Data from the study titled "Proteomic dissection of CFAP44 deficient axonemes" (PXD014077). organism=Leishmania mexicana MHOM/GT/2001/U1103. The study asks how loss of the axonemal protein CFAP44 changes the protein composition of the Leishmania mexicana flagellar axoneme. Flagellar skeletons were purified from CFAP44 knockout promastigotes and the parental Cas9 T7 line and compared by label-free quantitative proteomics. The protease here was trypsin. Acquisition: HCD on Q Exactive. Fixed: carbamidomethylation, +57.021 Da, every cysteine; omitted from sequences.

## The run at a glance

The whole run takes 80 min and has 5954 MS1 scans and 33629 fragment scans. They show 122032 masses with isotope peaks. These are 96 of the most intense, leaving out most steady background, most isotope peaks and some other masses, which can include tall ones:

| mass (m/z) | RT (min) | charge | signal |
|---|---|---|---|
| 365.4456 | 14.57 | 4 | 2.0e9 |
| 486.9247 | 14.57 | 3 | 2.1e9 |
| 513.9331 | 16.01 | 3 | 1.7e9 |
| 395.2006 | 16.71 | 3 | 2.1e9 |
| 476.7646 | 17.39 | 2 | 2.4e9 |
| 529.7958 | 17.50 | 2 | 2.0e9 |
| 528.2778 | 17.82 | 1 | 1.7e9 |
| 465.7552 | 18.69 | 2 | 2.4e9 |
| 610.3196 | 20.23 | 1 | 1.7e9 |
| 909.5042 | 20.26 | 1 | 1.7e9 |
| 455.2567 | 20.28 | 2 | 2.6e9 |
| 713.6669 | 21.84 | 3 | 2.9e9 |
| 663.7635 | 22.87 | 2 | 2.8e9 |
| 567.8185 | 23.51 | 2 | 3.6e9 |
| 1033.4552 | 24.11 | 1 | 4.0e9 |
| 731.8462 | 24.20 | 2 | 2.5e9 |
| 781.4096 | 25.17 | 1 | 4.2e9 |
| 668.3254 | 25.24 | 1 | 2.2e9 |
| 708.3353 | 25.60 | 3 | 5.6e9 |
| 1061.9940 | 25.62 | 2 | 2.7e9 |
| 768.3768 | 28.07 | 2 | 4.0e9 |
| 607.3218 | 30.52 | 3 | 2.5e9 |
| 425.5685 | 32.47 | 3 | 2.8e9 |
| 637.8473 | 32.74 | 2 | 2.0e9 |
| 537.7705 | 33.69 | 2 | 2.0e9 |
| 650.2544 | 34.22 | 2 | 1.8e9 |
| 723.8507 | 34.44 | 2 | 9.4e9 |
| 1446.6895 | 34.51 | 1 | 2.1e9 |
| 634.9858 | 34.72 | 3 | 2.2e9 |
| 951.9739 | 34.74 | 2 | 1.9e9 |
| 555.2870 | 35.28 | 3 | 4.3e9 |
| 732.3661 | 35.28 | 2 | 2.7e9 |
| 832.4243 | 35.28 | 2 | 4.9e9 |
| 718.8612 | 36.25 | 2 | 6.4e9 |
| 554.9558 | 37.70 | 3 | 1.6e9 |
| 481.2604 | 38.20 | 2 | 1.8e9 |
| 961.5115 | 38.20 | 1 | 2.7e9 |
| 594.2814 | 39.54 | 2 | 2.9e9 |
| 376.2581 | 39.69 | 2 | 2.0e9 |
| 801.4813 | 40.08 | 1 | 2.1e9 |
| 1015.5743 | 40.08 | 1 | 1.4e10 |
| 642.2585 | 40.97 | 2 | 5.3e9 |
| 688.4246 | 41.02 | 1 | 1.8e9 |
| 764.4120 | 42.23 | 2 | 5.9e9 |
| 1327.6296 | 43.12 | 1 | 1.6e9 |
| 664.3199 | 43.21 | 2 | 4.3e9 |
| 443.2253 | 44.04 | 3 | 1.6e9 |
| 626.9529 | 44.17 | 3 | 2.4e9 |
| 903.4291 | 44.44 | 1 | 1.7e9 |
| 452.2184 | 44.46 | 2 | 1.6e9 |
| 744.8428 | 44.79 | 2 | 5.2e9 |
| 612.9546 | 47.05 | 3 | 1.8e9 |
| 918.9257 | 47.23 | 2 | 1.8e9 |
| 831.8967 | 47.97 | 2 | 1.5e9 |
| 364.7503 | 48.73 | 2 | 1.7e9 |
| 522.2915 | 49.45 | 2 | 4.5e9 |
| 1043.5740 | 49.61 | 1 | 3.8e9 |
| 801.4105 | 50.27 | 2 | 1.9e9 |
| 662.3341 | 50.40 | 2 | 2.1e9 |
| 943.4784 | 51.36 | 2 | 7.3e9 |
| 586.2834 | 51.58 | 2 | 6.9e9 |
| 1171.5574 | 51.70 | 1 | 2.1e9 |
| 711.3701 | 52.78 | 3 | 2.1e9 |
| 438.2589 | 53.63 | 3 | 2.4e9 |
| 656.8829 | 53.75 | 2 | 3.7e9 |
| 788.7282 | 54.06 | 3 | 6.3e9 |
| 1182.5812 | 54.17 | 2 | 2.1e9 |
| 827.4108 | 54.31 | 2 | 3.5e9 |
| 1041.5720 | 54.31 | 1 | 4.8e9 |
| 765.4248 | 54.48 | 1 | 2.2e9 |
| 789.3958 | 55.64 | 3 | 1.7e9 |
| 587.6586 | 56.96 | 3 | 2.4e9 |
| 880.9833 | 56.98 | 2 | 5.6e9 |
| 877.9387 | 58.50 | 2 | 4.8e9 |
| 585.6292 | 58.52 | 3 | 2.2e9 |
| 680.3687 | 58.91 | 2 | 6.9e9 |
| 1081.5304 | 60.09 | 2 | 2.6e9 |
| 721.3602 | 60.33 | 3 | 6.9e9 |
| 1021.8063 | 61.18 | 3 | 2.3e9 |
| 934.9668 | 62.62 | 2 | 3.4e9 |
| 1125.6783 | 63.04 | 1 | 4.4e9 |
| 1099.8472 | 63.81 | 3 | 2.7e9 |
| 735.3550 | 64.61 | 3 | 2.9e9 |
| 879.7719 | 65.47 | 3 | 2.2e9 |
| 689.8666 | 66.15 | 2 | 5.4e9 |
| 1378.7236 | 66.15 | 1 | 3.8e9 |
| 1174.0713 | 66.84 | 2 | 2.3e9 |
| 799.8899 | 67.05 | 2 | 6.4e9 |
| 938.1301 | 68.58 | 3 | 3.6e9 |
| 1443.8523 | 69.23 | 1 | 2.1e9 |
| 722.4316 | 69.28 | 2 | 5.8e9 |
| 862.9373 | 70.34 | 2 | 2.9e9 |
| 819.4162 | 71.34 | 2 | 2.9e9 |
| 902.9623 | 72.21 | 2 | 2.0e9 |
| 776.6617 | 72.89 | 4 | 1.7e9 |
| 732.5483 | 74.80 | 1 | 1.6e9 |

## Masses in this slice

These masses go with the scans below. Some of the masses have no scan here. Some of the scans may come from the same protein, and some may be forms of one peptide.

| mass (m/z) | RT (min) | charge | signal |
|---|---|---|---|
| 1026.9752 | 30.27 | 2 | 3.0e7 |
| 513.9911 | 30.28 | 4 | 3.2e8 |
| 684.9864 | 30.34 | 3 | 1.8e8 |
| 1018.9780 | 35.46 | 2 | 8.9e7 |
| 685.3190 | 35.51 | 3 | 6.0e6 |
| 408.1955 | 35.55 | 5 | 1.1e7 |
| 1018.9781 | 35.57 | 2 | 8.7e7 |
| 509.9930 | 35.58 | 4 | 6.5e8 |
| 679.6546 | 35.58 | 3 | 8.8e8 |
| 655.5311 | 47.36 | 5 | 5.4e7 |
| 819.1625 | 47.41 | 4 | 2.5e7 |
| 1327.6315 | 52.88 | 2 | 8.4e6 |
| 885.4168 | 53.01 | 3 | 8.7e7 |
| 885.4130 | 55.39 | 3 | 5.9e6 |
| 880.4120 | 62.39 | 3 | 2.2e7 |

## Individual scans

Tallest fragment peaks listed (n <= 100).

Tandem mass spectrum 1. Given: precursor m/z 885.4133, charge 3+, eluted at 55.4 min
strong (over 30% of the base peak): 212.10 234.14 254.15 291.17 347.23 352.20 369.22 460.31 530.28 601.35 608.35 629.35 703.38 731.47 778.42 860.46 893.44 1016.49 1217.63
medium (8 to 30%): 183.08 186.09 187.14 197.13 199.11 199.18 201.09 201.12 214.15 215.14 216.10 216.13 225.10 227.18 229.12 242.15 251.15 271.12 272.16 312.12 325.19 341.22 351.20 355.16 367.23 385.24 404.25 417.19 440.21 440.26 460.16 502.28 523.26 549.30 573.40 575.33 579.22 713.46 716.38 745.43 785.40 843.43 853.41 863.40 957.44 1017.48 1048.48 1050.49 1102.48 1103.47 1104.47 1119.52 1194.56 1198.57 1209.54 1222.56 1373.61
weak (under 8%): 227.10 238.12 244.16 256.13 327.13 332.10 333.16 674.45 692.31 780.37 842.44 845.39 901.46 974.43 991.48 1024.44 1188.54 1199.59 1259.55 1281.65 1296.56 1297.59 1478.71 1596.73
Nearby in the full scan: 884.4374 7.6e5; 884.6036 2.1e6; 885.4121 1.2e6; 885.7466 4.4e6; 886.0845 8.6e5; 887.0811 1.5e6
Candidate sequences:
#1 NAGDPNILHYYDPNIDSM[Oxidation]PAAPPR, 90%
Source protein: Flagellum targeting protein kharon1 (LMXM_36_5850, E9AU20)
Peak labels: y6 at 608.35, y3 at 369.22, y9-CH4SO at 893.44, y8-CH4SO at 778.42, y12-CH4SO at 1217.63, y3-NH3 at 352.20, b2 at 186.09, b3-H2O at 225.10, y4 at 440.26, y9 at 957.44, b12 at 1373.61, y12 at 1281.65, y14++ at 780.37

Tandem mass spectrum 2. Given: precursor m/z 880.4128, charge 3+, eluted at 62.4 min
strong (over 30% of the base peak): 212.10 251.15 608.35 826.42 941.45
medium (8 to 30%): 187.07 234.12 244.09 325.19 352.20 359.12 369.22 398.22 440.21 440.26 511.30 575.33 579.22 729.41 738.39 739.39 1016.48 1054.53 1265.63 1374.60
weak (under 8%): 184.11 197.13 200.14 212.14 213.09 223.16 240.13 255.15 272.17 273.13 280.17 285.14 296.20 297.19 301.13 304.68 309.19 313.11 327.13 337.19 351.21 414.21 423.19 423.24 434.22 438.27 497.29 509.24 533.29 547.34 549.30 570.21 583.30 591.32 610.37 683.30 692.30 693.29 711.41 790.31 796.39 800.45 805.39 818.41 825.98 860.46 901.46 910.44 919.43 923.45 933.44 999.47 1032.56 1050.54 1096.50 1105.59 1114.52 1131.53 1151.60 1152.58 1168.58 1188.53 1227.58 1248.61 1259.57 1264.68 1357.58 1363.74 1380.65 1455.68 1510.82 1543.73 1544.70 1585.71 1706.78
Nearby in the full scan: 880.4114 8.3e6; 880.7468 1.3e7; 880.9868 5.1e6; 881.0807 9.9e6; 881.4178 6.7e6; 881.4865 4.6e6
Relative to scan 1, this peptide measures about 15.00 Da lighter. Shared peaks include scan 1's y3, y4 and y6.
Candidate sequences:
#1 N[Deamidated]AGDPNILHYYDPNIDSMPAAPPR, 98%
Source protein: Flagellum targeting protein kharon1 (LMXM_36_5850, E9AU20)
Peak labels: y6 at 608.35, y8 at 826.42, y9 at 941.45, internal PN at 212.10, internal LH at 251.15, y3-NH3 at 352.20, y3 at 369.22, y12 at 1265.63, internal PNI at 325.19, b4 at 359.12, internal HYYD at 579.22, y7 at 739.39, b2 at 187.07, y5 at 511.30, b12 at 1374.60, y4 at 440.26, internal PNILH at 575.33, y10 at 1054.53, b3 at 244.09, internal DPNI at 440.21, internal PNILHY at 738.39, b11 at 1259.57, b9 at 933.44, internal PAA at 240.13, internal HY at 301.13, y2-NH3 at 255.15, y6++ at 304.68, b7 at 683.30, internal LH-CO at 223.16, internal DPN at 327.13, b10 at 1096.50, internal LHY at 414.21, y6-NH3 at 591.32, y11 at 1168.58, internal PN-CO at 184.11, internal PNIL at 438.27, b8 at 796.39, y2 at 272.17, b6 at 570.21, internal PAAP at 337.19, internal DP at 213.09, y14 at 1543.73, internal HY-CO at 273.13, y12-NH3 at 1248.61, y15 at 1706.78, y4-NH3 at 423.24, y13 at 1380.65, y9-H2O at 923.45

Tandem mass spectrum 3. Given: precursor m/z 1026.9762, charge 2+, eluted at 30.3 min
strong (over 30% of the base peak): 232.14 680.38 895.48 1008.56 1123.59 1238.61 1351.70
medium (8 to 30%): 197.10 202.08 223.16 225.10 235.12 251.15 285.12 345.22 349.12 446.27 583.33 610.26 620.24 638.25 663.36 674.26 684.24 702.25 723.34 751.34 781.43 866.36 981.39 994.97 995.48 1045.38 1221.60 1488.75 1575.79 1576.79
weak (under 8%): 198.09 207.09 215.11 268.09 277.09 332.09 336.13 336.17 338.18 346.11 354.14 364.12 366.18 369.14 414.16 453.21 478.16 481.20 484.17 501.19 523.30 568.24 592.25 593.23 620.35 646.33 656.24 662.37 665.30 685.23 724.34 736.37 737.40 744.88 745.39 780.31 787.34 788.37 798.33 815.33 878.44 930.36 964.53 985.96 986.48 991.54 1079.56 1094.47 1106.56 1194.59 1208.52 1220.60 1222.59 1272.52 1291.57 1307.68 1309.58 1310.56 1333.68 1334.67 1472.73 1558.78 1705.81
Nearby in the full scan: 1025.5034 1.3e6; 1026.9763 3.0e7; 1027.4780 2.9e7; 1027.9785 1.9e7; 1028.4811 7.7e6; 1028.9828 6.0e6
Candidate sequences:
#1 SNM[Oxidation]ESHLDDLNTPHTIGR, 99%
Source protein: Flagellum targeting protein kharon1 (LMXM_36_5850, E9AU20)
Peak labels: y6 at 680.38, y11 at 1238.61, y12 at 1351.70, y9 at 1008.56, y2 at 232.14, y10 at 1123.59, y8 at 895.48, y4 at 446.27, y7 at 781.43, y3 at 345.22, y13 at 1488.75, internal SH at 225.10, b2 at 202.08, b6-CH4SO at 638.25, b9-CH4SO at 981.39, internal PH at 235.12, y14 isotope at 1576.79, b7-CH4SO at 751.34, precursor-CH4SO++ isotope at 995.48, b6 at 702.25, b3-CH4SO at 285.12, y14 at 1575.79, a6 at 674.26, b8-CH4SO at 866.36, y6-NH3 at 663.36, y5 at 583.33, b3 at 349.12, internal HL-CO at 223.16, b6-H2O at 684.24, internal HL at 251.15, precursor-CH4SO++ at 994.97, b9 at 1045.38, internal SH-CO at 197.10, b7 at 815.33, internal HLDD at 481.20, a7 at 787.34, internal SHL at 338.18, b11-CH4SO at 1208.52, b4 at 478.16, internal M[Oxidation]E at 277.09, y10-NH3 at 1106.56, y12-NH3 at 1334.67, b10-CH4SO at 1094.47, internal HLD at 366.18, b8 at 930.36, y12-H2O at 1333.68, internal SHLD at 453.21, b4-CH4SO at 414.16, internal SH-H2O at 207.09, y2-NH3 at 215.11, y6-H2O at 662.37, internal TPH at 336.17, internal ESH-H2O at 336.13, internal ESH at 354.14, y9-NH3 at 991.54, b3-NH3 at 332.09, internal M[Oxidation]ES at 364.12, b11 at 1272.52, y13-NH3++ at 736.37, internal M[Oxidation]ES-H2O at 346.11, y13++ at 744.88, y11-H2O at 1220.60

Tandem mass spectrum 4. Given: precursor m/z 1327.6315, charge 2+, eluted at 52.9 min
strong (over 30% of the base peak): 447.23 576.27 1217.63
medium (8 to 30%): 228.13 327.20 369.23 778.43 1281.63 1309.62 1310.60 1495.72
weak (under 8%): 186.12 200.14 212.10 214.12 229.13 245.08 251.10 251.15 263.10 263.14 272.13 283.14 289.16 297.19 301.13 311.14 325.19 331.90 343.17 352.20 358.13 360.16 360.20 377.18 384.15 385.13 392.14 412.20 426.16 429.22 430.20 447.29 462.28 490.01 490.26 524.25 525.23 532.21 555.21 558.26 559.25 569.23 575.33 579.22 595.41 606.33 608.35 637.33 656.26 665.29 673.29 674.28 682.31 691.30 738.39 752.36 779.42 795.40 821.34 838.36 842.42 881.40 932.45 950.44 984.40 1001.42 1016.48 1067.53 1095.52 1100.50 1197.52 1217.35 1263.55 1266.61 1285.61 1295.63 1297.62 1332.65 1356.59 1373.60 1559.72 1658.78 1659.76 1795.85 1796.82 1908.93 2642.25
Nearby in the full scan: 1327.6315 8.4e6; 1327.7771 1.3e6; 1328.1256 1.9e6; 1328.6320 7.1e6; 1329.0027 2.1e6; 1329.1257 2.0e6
Same neutral mass as scan 1, at another charge, but 3 min earlier. Shared peaks include that scan's b12, y3, y6 and y12.
Candidate sequences:
#1 NAGDPNILHYYDPNIDSM[Oxidation]PAAPPR, 90%
Source protein: Flagellum targeting protein kharon1 (LMXM_36_5850, E9AU20)
Peak labels: y12-CH4SO at 1217.63, y12 at 1281.63, y14-CH4SO at 1495.72, y3 at 369.23, y15-CH4SO at 1658.78, y6 at 608.35, y13-CH4SO at 1332.65, b7 at 682.31, y8 at 842.42, b12 at 1373.60, y17-CH4SO at 1908.93, y14 at 1559.72, b9 at 932.45, b10 at 1095.52, b8 at 795.40, b12-NH3 at 1356.59, b4 at 358.13, b7-NH3 at 665.29, y3-NH3 at 352.20, b6 at 569.23, a10 at 1067.53, b17++ at 950.44

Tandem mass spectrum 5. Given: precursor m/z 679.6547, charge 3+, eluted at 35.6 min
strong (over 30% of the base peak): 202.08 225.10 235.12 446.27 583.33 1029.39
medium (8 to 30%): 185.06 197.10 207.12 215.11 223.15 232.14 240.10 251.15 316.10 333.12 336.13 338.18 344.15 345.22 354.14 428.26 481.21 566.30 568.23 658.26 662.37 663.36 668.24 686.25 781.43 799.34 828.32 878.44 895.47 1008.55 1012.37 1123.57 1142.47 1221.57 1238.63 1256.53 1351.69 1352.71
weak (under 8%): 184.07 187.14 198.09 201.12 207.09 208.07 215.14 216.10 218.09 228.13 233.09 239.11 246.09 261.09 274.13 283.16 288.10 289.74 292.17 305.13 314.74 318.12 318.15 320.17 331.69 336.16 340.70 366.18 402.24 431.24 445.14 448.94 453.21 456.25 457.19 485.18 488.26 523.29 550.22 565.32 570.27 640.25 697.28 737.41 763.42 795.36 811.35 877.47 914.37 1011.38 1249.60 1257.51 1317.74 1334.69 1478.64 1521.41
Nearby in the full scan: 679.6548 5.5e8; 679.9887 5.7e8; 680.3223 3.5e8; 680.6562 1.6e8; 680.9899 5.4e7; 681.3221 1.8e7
Relative to scan 3, the neutral mass is about 16.00 Da lighter. Recurring here: scan 3's y4, y5, y7, y8, y9, y10, y11 and y12. Shifted by that mass: scan 3's b3 to 333.12, b6 to 686.25, b7 to 799.34, b8 to 914.37, b9 to 1029.39.
Candidate sequences:
#1 SNMESHLDDLNTPHTIGR, 99%
Source protein: Flagellum targeting protein kharon1 (LMXM_36_5850, E9AU20)
Peak labels: b2 at 202.08, y4 at 446.27, y5 at 583.33, internal PH at 235.12, internal SH at 225.10, b9 at 1029.39, y2 at 232.14, y8 at 895.47, y7 at 781.43, y11 at 1238.63, y3 at 345.22, internal HLDD at 481.21, internal HL-CO at 223.15, internal HL at 251.15, b2-NH3 at 185.06, internal SH-CO at 197.10, internal PH-CO at 207.12, b6 at 686.25, internal LDD at 344.15, b10 at 1142.47, y9 at 1008.55, y6-H2O at 662.37, y12 at 1351.69, b7 at 799.34, y4-H2O at 428.26, b9-NH3 at 1012.37, y5-NH3 at 566.30, y8-NH3 at 878.44, internal ESH-H2O at 336.13, b3 at 333.12, b6-H2O at 668.24, internal ESH at 354.14, y6-NH3 at 663.36, b3-NH3 at 316.10, y2-NH3 at 215.11, internal SHL at 338.18, y11-NH3 at 1221.57, y10 at 1123.57, a6 at 658.26, b11 at 1256.53, internal HT at 239.11, internal ME at 261.09, internal TI-CO at 187.14, y8-H2O at 877.47, y6++ at 340.70, b9-H2O at 1011.38, internal SHLD at 453.21, b8 at 914.37, y5++ at 292.17, y5-H2O at 565.32, internal NM at 246.09, internal NT at 216.10, internal SH-H2O at 207.09, y5-H2O++ at 283.16, internal MESH at 485.18, internal ME-CO at 233.09, y7-H2O at 763.42, internal TPH-H2O at 318.15, y12-NH3 at 1334.69, y6-H2O++ at 331.69, internal LN at 228.13, b4-NH3 at 445.14, internal TPH at 336.16, internal SHL-H2O at 320.17, a3 at 305.13, internal HLD at 366.18, internal NT-H2O at 198.09, internal NM-CO at 218.09, internal TI at 215.14, b2-H2O at 184.07

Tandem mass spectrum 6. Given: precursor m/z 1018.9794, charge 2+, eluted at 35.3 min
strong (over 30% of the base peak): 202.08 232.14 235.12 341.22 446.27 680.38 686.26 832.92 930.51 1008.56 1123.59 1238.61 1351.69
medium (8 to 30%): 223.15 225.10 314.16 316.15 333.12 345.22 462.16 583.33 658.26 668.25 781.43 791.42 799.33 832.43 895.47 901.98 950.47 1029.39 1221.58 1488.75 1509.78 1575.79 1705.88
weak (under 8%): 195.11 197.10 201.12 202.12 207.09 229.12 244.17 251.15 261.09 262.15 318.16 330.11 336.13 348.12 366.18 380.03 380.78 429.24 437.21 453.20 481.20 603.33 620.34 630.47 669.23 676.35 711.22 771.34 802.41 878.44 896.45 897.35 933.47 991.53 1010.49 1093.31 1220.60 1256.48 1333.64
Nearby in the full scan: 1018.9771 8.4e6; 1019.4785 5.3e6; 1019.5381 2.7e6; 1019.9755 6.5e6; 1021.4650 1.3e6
Same neutral mass as scan 5, in a different charge state and at about the same time. Shared peaks include that scan's y4, y5, y7, y8, y9, y10, y11 and y12.
Candidate sequences:
#1 SNMESHLDDLNTPHTIGR, 99%
Source protein: Flagellum targeting protein kharon1 (LMXM_36_5850, E9AU20)
Peak labels: y6 at 680.38, y11 at 1238.61, y12 at 1351.69, b2 at 202.08, y10 at 1123.59, y9 at 1008.56, y2 at 232.14, internal PH at 235.12, b6 at 686.26, y4 at 446.27, y8 at 895.47, y7 at 781.43, a6 at 658.26, y13 at 1488.75, b9 at 1029.39, y14 at 1575.79, y3 at 345.22, b7 at 799.33, y11-NH3 at 1221.58, b3 at 333.12, internal SH at 225.10, b6-H2O at 668.25, y5 at 583.33, internal HL-CO at 223.15, b4 at 462.16, internal HL at 251.15, y11-H2O at 1220.60, internal SH-CO at 197.10, internal HLDD at 481.20, y9-NH3 at 991.53, y12++ at 676.35, internal TPHT at 437.21, b6-NH3 at 669.23, internal LD-CO at 201.12, internal HLD at 366.18, internal MES at 348.12, internal LD at 229.12, y4-NH3 at 429.24, internal ME at 261.09, internal SH-H2O at 207.09, internal MES-H2O at 330.11

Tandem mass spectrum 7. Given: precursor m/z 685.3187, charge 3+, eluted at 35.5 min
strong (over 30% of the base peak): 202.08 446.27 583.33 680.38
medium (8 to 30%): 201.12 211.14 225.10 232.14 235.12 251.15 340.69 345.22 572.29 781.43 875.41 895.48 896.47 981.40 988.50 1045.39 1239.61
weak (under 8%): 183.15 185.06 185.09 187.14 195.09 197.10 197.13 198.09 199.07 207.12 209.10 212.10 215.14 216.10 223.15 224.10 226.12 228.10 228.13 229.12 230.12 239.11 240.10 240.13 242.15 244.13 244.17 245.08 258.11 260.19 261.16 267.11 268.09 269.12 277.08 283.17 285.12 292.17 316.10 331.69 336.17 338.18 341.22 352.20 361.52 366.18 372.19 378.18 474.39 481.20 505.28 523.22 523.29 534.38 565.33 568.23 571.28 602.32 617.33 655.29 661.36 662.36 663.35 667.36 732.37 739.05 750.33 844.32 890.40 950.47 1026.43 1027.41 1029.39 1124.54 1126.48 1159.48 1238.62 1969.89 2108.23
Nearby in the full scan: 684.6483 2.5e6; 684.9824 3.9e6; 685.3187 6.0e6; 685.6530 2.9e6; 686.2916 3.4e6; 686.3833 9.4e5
Candidate sequences:
#1 SNM[Oxidation]ESHLDDLNTPHTIGR picked at isotope +1, 95%
Source protein: Flagellum targeting protein kharon1 (LMXM_36_5850, E9AU20)
Peak labels: y6 at 680.38, y4 at 446.27, y5 at 583.33, b2 at 202.08, internal PH at 235.12, y8 at 895.48, y2 at 232.14, internal SH at 225.10, y7 at 781.43, y3 at 345.22, internal LD-CO at 201.12, y6++ at 340.69, b9-CH4SO at 981.40, internal HL at 251.15, b9 at 1045.39, internal HT at 239.11, y11 at 1238.62, internal HLDD at 481.20, b3-CH4SO at 285.12, internal NT at 216.10, internal HL-CO at 223.15, internal SHL at 338.18, internal SH-CO at 197.10, internal TI at 215.14, internal TI-CO at 187.14, y6-NH3 at 663.35, internal NT-H2O at 198.09, internal M[Oxidation]E at 277.08, internal LD at 229.12, internal TPH at 336.17, internal PH-CO at 207.12, internal LN at 228.13, internal HTI at 352.20, internal TI-H2O at 197.13, y6-H2O++ at 331.69, b2-NH3 at 185.06, y5++ at 292.17, y5-H2O++ at 283.17

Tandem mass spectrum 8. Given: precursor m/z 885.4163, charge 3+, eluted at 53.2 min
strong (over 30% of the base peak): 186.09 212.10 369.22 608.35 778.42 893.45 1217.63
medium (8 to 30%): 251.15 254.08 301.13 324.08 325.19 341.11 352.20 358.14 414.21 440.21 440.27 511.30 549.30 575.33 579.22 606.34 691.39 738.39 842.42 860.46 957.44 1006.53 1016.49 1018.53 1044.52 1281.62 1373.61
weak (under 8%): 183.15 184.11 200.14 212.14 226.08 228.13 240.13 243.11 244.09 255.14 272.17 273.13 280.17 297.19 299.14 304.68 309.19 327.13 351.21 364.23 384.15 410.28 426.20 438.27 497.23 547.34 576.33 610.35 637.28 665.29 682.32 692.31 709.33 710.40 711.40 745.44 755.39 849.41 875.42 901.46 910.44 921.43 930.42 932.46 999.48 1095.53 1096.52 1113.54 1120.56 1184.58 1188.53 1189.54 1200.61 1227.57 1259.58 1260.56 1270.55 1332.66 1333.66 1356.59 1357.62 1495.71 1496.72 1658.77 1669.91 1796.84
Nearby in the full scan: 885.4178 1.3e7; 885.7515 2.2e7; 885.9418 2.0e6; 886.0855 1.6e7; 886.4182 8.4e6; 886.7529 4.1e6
The same precursor as scan 1, but 2 min earlier. Recurring here: scan 1's b2, b12, y3, y4, y6, y9 and y12.
Candidate sequences:
#1 NAGDPNILHYYDPNIDSM[Oxidation]PAAPPR, 99%
Source protein: Flagellum targeting protein kharon1 (LMXM_36_5850, E9AU20)
Peak labels: y6 at 608.35, y3 at 369.22, y9-CH4SO at 893.45, y12-CH4SO at 1217.63, y8-CH4SO at 778.42, b2 at 186.09, y3-NH3 at 352.20, internal PNI at 325.19, internal HYYD at 579.22, internal PNILH at 575.33, y4 at 440.27, y12 at 1281.62, y8 at 842.42, b12 at 1373.61, y9 at 957.44, b4 at 358.14, y5 at 511.30, y7-CH4SO at 691.39, b4-NH3 at 341.11, internal DPNI at 440.21, internal LHY at 414.21, y10-CH4SO at 1006.53, internal AGD at 244.09, y2 at 272.17, y15-CH4SO at 1658.77, internal DPN at 327.13, y14-CH4SO isotope at 1496.72, internal PNIL at 438.27, y14-CH4SO at 1495.71, y2-NH3 at 255.14, b12-NH3 at 1356.59, b9 at 932.46, y7 at 755.39, b7 at 682.32, internal ILH at 364.23, b10 at 1095.53, internal PAA at 240.13, y13-CH4SO at 1332.66, y6++ at 304.68, y16-H2O++ at 921.43, y11 at 1184.58, b3 at 243.11, internal GDPN at 384.15, b3-NH3 at 226.08, b7-NH3 at 665.29, y16++ at 930.42, b15++ at 849.41

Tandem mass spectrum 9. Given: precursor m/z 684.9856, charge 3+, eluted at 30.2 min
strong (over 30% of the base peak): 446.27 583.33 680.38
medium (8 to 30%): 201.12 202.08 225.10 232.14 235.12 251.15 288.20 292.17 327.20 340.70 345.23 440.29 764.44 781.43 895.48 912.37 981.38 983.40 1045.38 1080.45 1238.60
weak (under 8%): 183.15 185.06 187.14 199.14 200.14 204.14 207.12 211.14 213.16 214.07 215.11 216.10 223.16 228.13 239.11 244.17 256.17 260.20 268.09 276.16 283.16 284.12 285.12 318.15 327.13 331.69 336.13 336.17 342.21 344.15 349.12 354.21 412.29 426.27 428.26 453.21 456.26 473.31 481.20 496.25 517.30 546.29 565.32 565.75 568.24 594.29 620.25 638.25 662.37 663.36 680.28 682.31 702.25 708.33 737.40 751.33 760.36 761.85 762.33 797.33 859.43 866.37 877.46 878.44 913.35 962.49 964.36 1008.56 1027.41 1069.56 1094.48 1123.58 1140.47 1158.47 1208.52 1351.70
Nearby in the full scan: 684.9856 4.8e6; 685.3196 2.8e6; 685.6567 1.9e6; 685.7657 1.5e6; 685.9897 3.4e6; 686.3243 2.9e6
The same neutral mass as scan 3, at another charge and at about the same time. Recurring here: that scan's y5, y6, y7, y8, y9, y10, y11 and y12.
Candidate sequences:
#1 SNM[Oxidation]ESHLDDLNTPHTIGR, 99%
Source protein: Flagellum targeting protein kharon1 (LMXM_36_5850, E9AU20)
Peak labels: y6 at 680.38, y4 at 446.27, y5 at 583.33, internal PH at 235.12, b2 at 202.08, y8 at 895.48, b9 at 1045.38, y7 at 781.43, y2 at 232.14, b9-CH4SO at 981.38, y3 at 345.23, y11 at 1238.60, internal SH at 225.10, y5++ at 292.17, y6++ at 340.70, internal HL at 251.15, internal HL-CO at 223.16, b7-CH4SO at 751.33, y6-NH3 at 663.36, y6-H2O at 662.37, y9 at 1008.56, internal HLDD at 481.20, b3 at 349.12, internal LDD at 344.15, y4-H2O at 428.26, b10 at 1158.47, y12 at 1351.70, y8-NH3 at 878.44, y10 at 1123.58, b6-CH4SO at 638.25, b7-H2O at 797.33, b2-NH3 at 185.06, internal LN-CO at 200.14, y5-H2O++ at 283.16, internal PH-CO at 207.12, y2-NH3 at 215.11, internal HT at 239.11, internal LN at 228.13, b6 at 702.25, b3-CH4SO at 285.12, b11-CH4SO at 1208.52, y8-H2O at 877.46, y5-H2O at 565.32, internal TPH at 336.17, internal TPH-H2O at 318.15, internal NT at 216.10, internal SHLD at 453.21, b10-H2O at 1140.47, y6-H2O++ at 331.69

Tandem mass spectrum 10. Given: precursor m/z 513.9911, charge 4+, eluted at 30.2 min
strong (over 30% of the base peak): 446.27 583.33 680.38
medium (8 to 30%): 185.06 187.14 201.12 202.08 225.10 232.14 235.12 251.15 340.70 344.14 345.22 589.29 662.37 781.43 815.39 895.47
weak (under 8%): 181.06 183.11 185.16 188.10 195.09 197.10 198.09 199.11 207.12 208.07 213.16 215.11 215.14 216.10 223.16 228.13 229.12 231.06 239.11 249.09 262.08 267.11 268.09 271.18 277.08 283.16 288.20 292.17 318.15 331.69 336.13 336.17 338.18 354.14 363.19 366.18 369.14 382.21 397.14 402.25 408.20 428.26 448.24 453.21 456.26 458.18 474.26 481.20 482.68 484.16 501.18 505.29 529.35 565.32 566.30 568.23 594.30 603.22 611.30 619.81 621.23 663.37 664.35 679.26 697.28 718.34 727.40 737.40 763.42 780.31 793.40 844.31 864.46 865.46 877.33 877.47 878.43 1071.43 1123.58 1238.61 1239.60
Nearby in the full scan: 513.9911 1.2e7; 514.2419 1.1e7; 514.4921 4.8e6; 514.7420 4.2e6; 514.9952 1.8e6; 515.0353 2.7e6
Same neutral mass as scan 9, in a different charge state and at about the same time. The peaks in common include that scan's y5, y5++, y6, y6++, y7, y8, y10 and y11.
Candidate sequences:
#1 SNM[Oxidation]ESHLDDLNTPHTIGR, 99%
Source protein: Flagellum targeting protein kharon1 (LMXM_36_5850, E9AU20)
Peak labels: y6 at 680.38, y4 at 446.27, y5 at 583.33, internal PH at 235.12, y3 at 345.22, y7 at 781.43, y8 at 895.47, y2 at 232.14, internal SH at 225.10, b2-NH3 at 185.06, y6++ at 340.70, y6-H2O at 662.37, internal LDD at 344.14, internal LD-CO at 201.12, b2 at 202.08, internal TI-CO at 187.14, internal HL at 251.15, y5++ at 292.17, y5-H2O at 565.32, y4-H2O at 428.26, internal HL-CO at 223.16, y6-H2O++ at 331.69, internal ESH-H2O at 336.13, internal HLDD at 481.20, internal SH-CO at 197.10, internal PH-CO at 207.12, y5-H2O++ at 283.16, internal NT-H2O at 198.09, internal HT at 239.11, internal TI at 215.14, y2-NH3 at 215.11, internal LD at 229.12, internal NT at 216.10, internal LN at 228.13, internal ESH at 354.14, y7-H2O at 763.42, y5-NH3 at 566.30, y8-H2O at 877.47, y7-H2O++ at 382.21, internal TPH at 336.17, internal DD at 231.06, internal SHL at 338.18, y10 at 1123.58, internal TP at 199.11, y8++ at 448.24, internal M[Oxidation]E at 277.08, y11-NH3++ at 611.30, internal TPH-H2O at 318.15, internal SHLD at 453.21, internal HLD at 366.18, y11 at 1238.61, internal M[Oxidation]E-CO at 249.09, internal NM[Oxidation] at 262.08, y11++ at 619.81, internal M[Oxidation]ESH at 501.18, internal NT-CO at 188.10

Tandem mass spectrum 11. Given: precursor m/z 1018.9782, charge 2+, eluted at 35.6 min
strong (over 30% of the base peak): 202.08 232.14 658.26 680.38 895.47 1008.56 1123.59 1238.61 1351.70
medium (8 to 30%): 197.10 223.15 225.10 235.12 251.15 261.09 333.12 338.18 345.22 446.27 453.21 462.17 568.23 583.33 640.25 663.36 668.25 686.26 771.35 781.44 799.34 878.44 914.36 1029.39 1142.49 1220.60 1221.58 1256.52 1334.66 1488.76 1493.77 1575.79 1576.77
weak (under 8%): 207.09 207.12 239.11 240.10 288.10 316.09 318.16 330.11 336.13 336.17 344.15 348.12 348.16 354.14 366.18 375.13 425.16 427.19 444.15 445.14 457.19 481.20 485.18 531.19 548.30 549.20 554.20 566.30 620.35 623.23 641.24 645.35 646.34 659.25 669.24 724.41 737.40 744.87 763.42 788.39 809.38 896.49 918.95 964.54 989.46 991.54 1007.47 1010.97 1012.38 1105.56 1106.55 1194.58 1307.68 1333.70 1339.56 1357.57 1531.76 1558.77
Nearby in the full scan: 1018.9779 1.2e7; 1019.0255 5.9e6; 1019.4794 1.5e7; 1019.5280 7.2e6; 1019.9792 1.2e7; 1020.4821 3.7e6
The same neutral mass as scan 5, at another charge and at about the same time. Shared peaks include scan 5's y4, y5, y7, y8, y9, y10, y11 and y12.
Candidate sequences:
#1 SNMESHLDDLNTPHTIGR, 99%
Source protein: Flagellum targeting protein kharon1 (LMXM_36_5850, E9AU20)
Peak labels: y11 at 1238.61, y6 at 680.38, y12 at 1351.70, y9 at 1008.56, b2 at 202.08, y10 at 1123.59, a6 at 658.26, y2 at 232.14, y8 at 895.47, y14 at 1575.79, b6 at 686.26, y4 at 446.27, internal SH at 225.10, b9 at 1029.39, b6-H2O at 668.25, y3 at 345.22, y13 at 1488.76, y7 at 781.44, b7 at 799.34, b8 at 914.36, b3 at 333.12, y5 at 583.33, internal SH-CO at 197.10, internal PH at 235.12, internal HL-CO at 223.15, y6-NH3 at 663.36, b4 at 462.17, internal HL at 251.15, internal SHL at 338.18, y11-NH3 at 1221.58, b10 at 1142.49, a7 at 771.35, internal SHLD at 453.21, b11 at 1256.52, y11-H2O at 1220.60, internal ME at 261.09, y12-NH3 at 1334.66, b5 at 549.20, internal HLDD at 481.20, b12-H2O at 1339.56, b5-H2O at 531.19, internal HLD at 366.18, y12-H2O at 1333.70, y14-NH3 at 1558.77, y13++ at 744.87, b3-NH3 at 316.09, internal MES-H2O at 330.11, b12 at 1357.57, internal MES at 348.12, internal ESH at 354.14, b4-H2O at 444.15, y5-NH3 at 566.30, b4-NH3 at 445.14, internal ESH-H2O at 336.13, y7-H2O at 763.42, y9-NH3 at 991.54, internal TPH at 336.17, internal SH-H2O at 207.09, internal TPH-H2O at 318.16, internal PH-CO at 207.12, internal MESH at 485.18, y14++ at 788.39, internal HT at 239.11, internal NME at 375.13

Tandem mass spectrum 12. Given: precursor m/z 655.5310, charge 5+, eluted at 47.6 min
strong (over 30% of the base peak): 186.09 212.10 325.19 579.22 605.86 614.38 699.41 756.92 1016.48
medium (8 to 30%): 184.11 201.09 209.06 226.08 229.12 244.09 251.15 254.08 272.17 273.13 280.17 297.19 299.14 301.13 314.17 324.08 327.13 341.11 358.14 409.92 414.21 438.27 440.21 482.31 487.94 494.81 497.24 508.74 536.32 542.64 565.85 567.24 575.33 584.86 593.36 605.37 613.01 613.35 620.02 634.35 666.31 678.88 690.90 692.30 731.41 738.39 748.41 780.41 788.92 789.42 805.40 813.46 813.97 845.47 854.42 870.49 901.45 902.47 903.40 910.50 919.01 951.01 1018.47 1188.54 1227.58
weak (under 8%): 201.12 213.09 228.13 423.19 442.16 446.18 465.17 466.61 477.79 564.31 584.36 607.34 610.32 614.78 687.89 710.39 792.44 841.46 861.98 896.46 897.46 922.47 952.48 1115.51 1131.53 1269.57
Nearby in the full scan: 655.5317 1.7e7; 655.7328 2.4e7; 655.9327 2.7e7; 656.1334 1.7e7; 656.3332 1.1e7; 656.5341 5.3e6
Against scan 8, the neutral mass is about 619.39 Da heavier. Recurring here: scan 8's b2, b4 and y2. Shifted by that mass, divided by the ion's charge: scan 8's y6++ to 614.38 (y11++ here).
Candidate sequences:
#1 NAGDPNILHYYDPNIDSM[Oxidation]PAAPPRRPIPR, 90%
Source protein: Flagellum targeting protein kharon1 (LMXM_36_5850, E9AU20)
Peak labels: y11++ at 614.38, y13-CH4SO++ at 699.41, y14-CH4SO++ at 756.92, internal HYYD at 579.22, b2 at 186.09, y11-NH3++ at 605.86, internal PNI at 325.19, y17-CH4SO++ at 919.01, y11+++ at 409.92, internal PNILH at 575.33, internal DPNI at 440.21, y4 at 482.31, y17+++ at 634.35, internal PNILHY at 738.39, internal DPN at 327.13, y15-CH4SO++ isotope at 813.97, y13++ at 731.41, y8++ at 494.81, y15-CH4SO++ at 813.46, y15++ at 845.47, y14-NH3++ at 780.41, y14++ at 788.92, y17++ at 951.01, internal LHY at 414.21, b4 at 358.14, b3-NH3 at 226.08, y10++ at 565.85, internal PNIL at 438.27, y13+++ at 487.94, y2 at 272.17, b4-NH3 at 341.11, internal AGD at 244.09, internal YYD at 442.16, y12++ at 687.89

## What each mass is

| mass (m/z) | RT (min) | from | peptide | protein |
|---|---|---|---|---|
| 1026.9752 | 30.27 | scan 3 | SNM[Oxidation]ESHLDDLNTPHTIGR | Flagellum targeting protein kharon1 (E9AU20) |
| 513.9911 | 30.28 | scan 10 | SNM[Oxidation]ESHLDDLNTPHTIGR | Flagellum targeting protein kharon1 (E9AU20) |
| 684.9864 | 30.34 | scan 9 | SNM[Oxidation]ESHLDDLNTPHTIGR | Flagellum targeting protein kharon1 (E9AU20) |
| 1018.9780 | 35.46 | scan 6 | SNMESHLDDLNTPHTIGR | Flagellum targeting protein kharon1 (E9AU20) |
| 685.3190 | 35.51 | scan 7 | SNM[Oxidation]ESHLDDLNTPHTIGR picked at isotope +1 | Flagellum targeting protein kharon1 (E9AU20) |
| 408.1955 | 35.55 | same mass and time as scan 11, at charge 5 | SNMESHLDDLNTPHTIGR | Flagellum targeting protein kharon1 (E9AU20) |
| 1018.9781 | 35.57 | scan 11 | SNMESHLDDLNTPHTIGR | Flagellum targeting protein kharon1 (E9AU20) |
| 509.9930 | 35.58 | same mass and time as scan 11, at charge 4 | SNMESHLDDLNTPHTIGR | Flagellum targeting protein kharon1 (E9AU20) |
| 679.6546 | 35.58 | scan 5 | SNMESHLDDLNTPHTIGR | Flagellum targeting protein kharon1 (E9AU20) |
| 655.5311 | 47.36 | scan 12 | NAGDPNILHYYDPNIDSM[Oxidation]PAAPPRRPIPR | Flagellum targeting protein kharon1 (E9AU20) |
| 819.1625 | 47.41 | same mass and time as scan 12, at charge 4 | NAGDPNILHYYDPNIDSM[Oxidation]PAAPPRRPIPR | Flagellum targeting protein kharon1 (E9AU20) |
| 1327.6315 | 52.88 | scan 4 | NAGDPNILHYYDPNIDSM[Oxidation]PAAPPR | Flagellum targeting protein kharon1 (E9AU20) |
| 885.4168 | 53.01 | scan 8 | NAGDPNILHYYDPNIDSM[Oxidation]PAAPPR | Flagellum targeting protein kharon1 (E9AU20) |
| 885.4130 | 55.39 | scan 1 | NAGDPNILHYYDPNIDSM[Oxidation]PAAPPR | Flagellum targeting protein kharon1 (E9AU20) |
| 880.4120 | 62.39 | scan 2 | N[Deamidated]AGDPNILHYYDPNIDSMPAAPPR | Flagellum targeting protein kharon1 (E9AU20) |

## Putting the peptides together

- Scans 1, 2, 3, 4, 5, 6, 7, 8, 9, 10, 11 and 12: 3 peptides of Flagellum targeting protein kharon1 (LMXM_36_5850, E9AU20). These scans cover residues 458-504 of its 520 residues.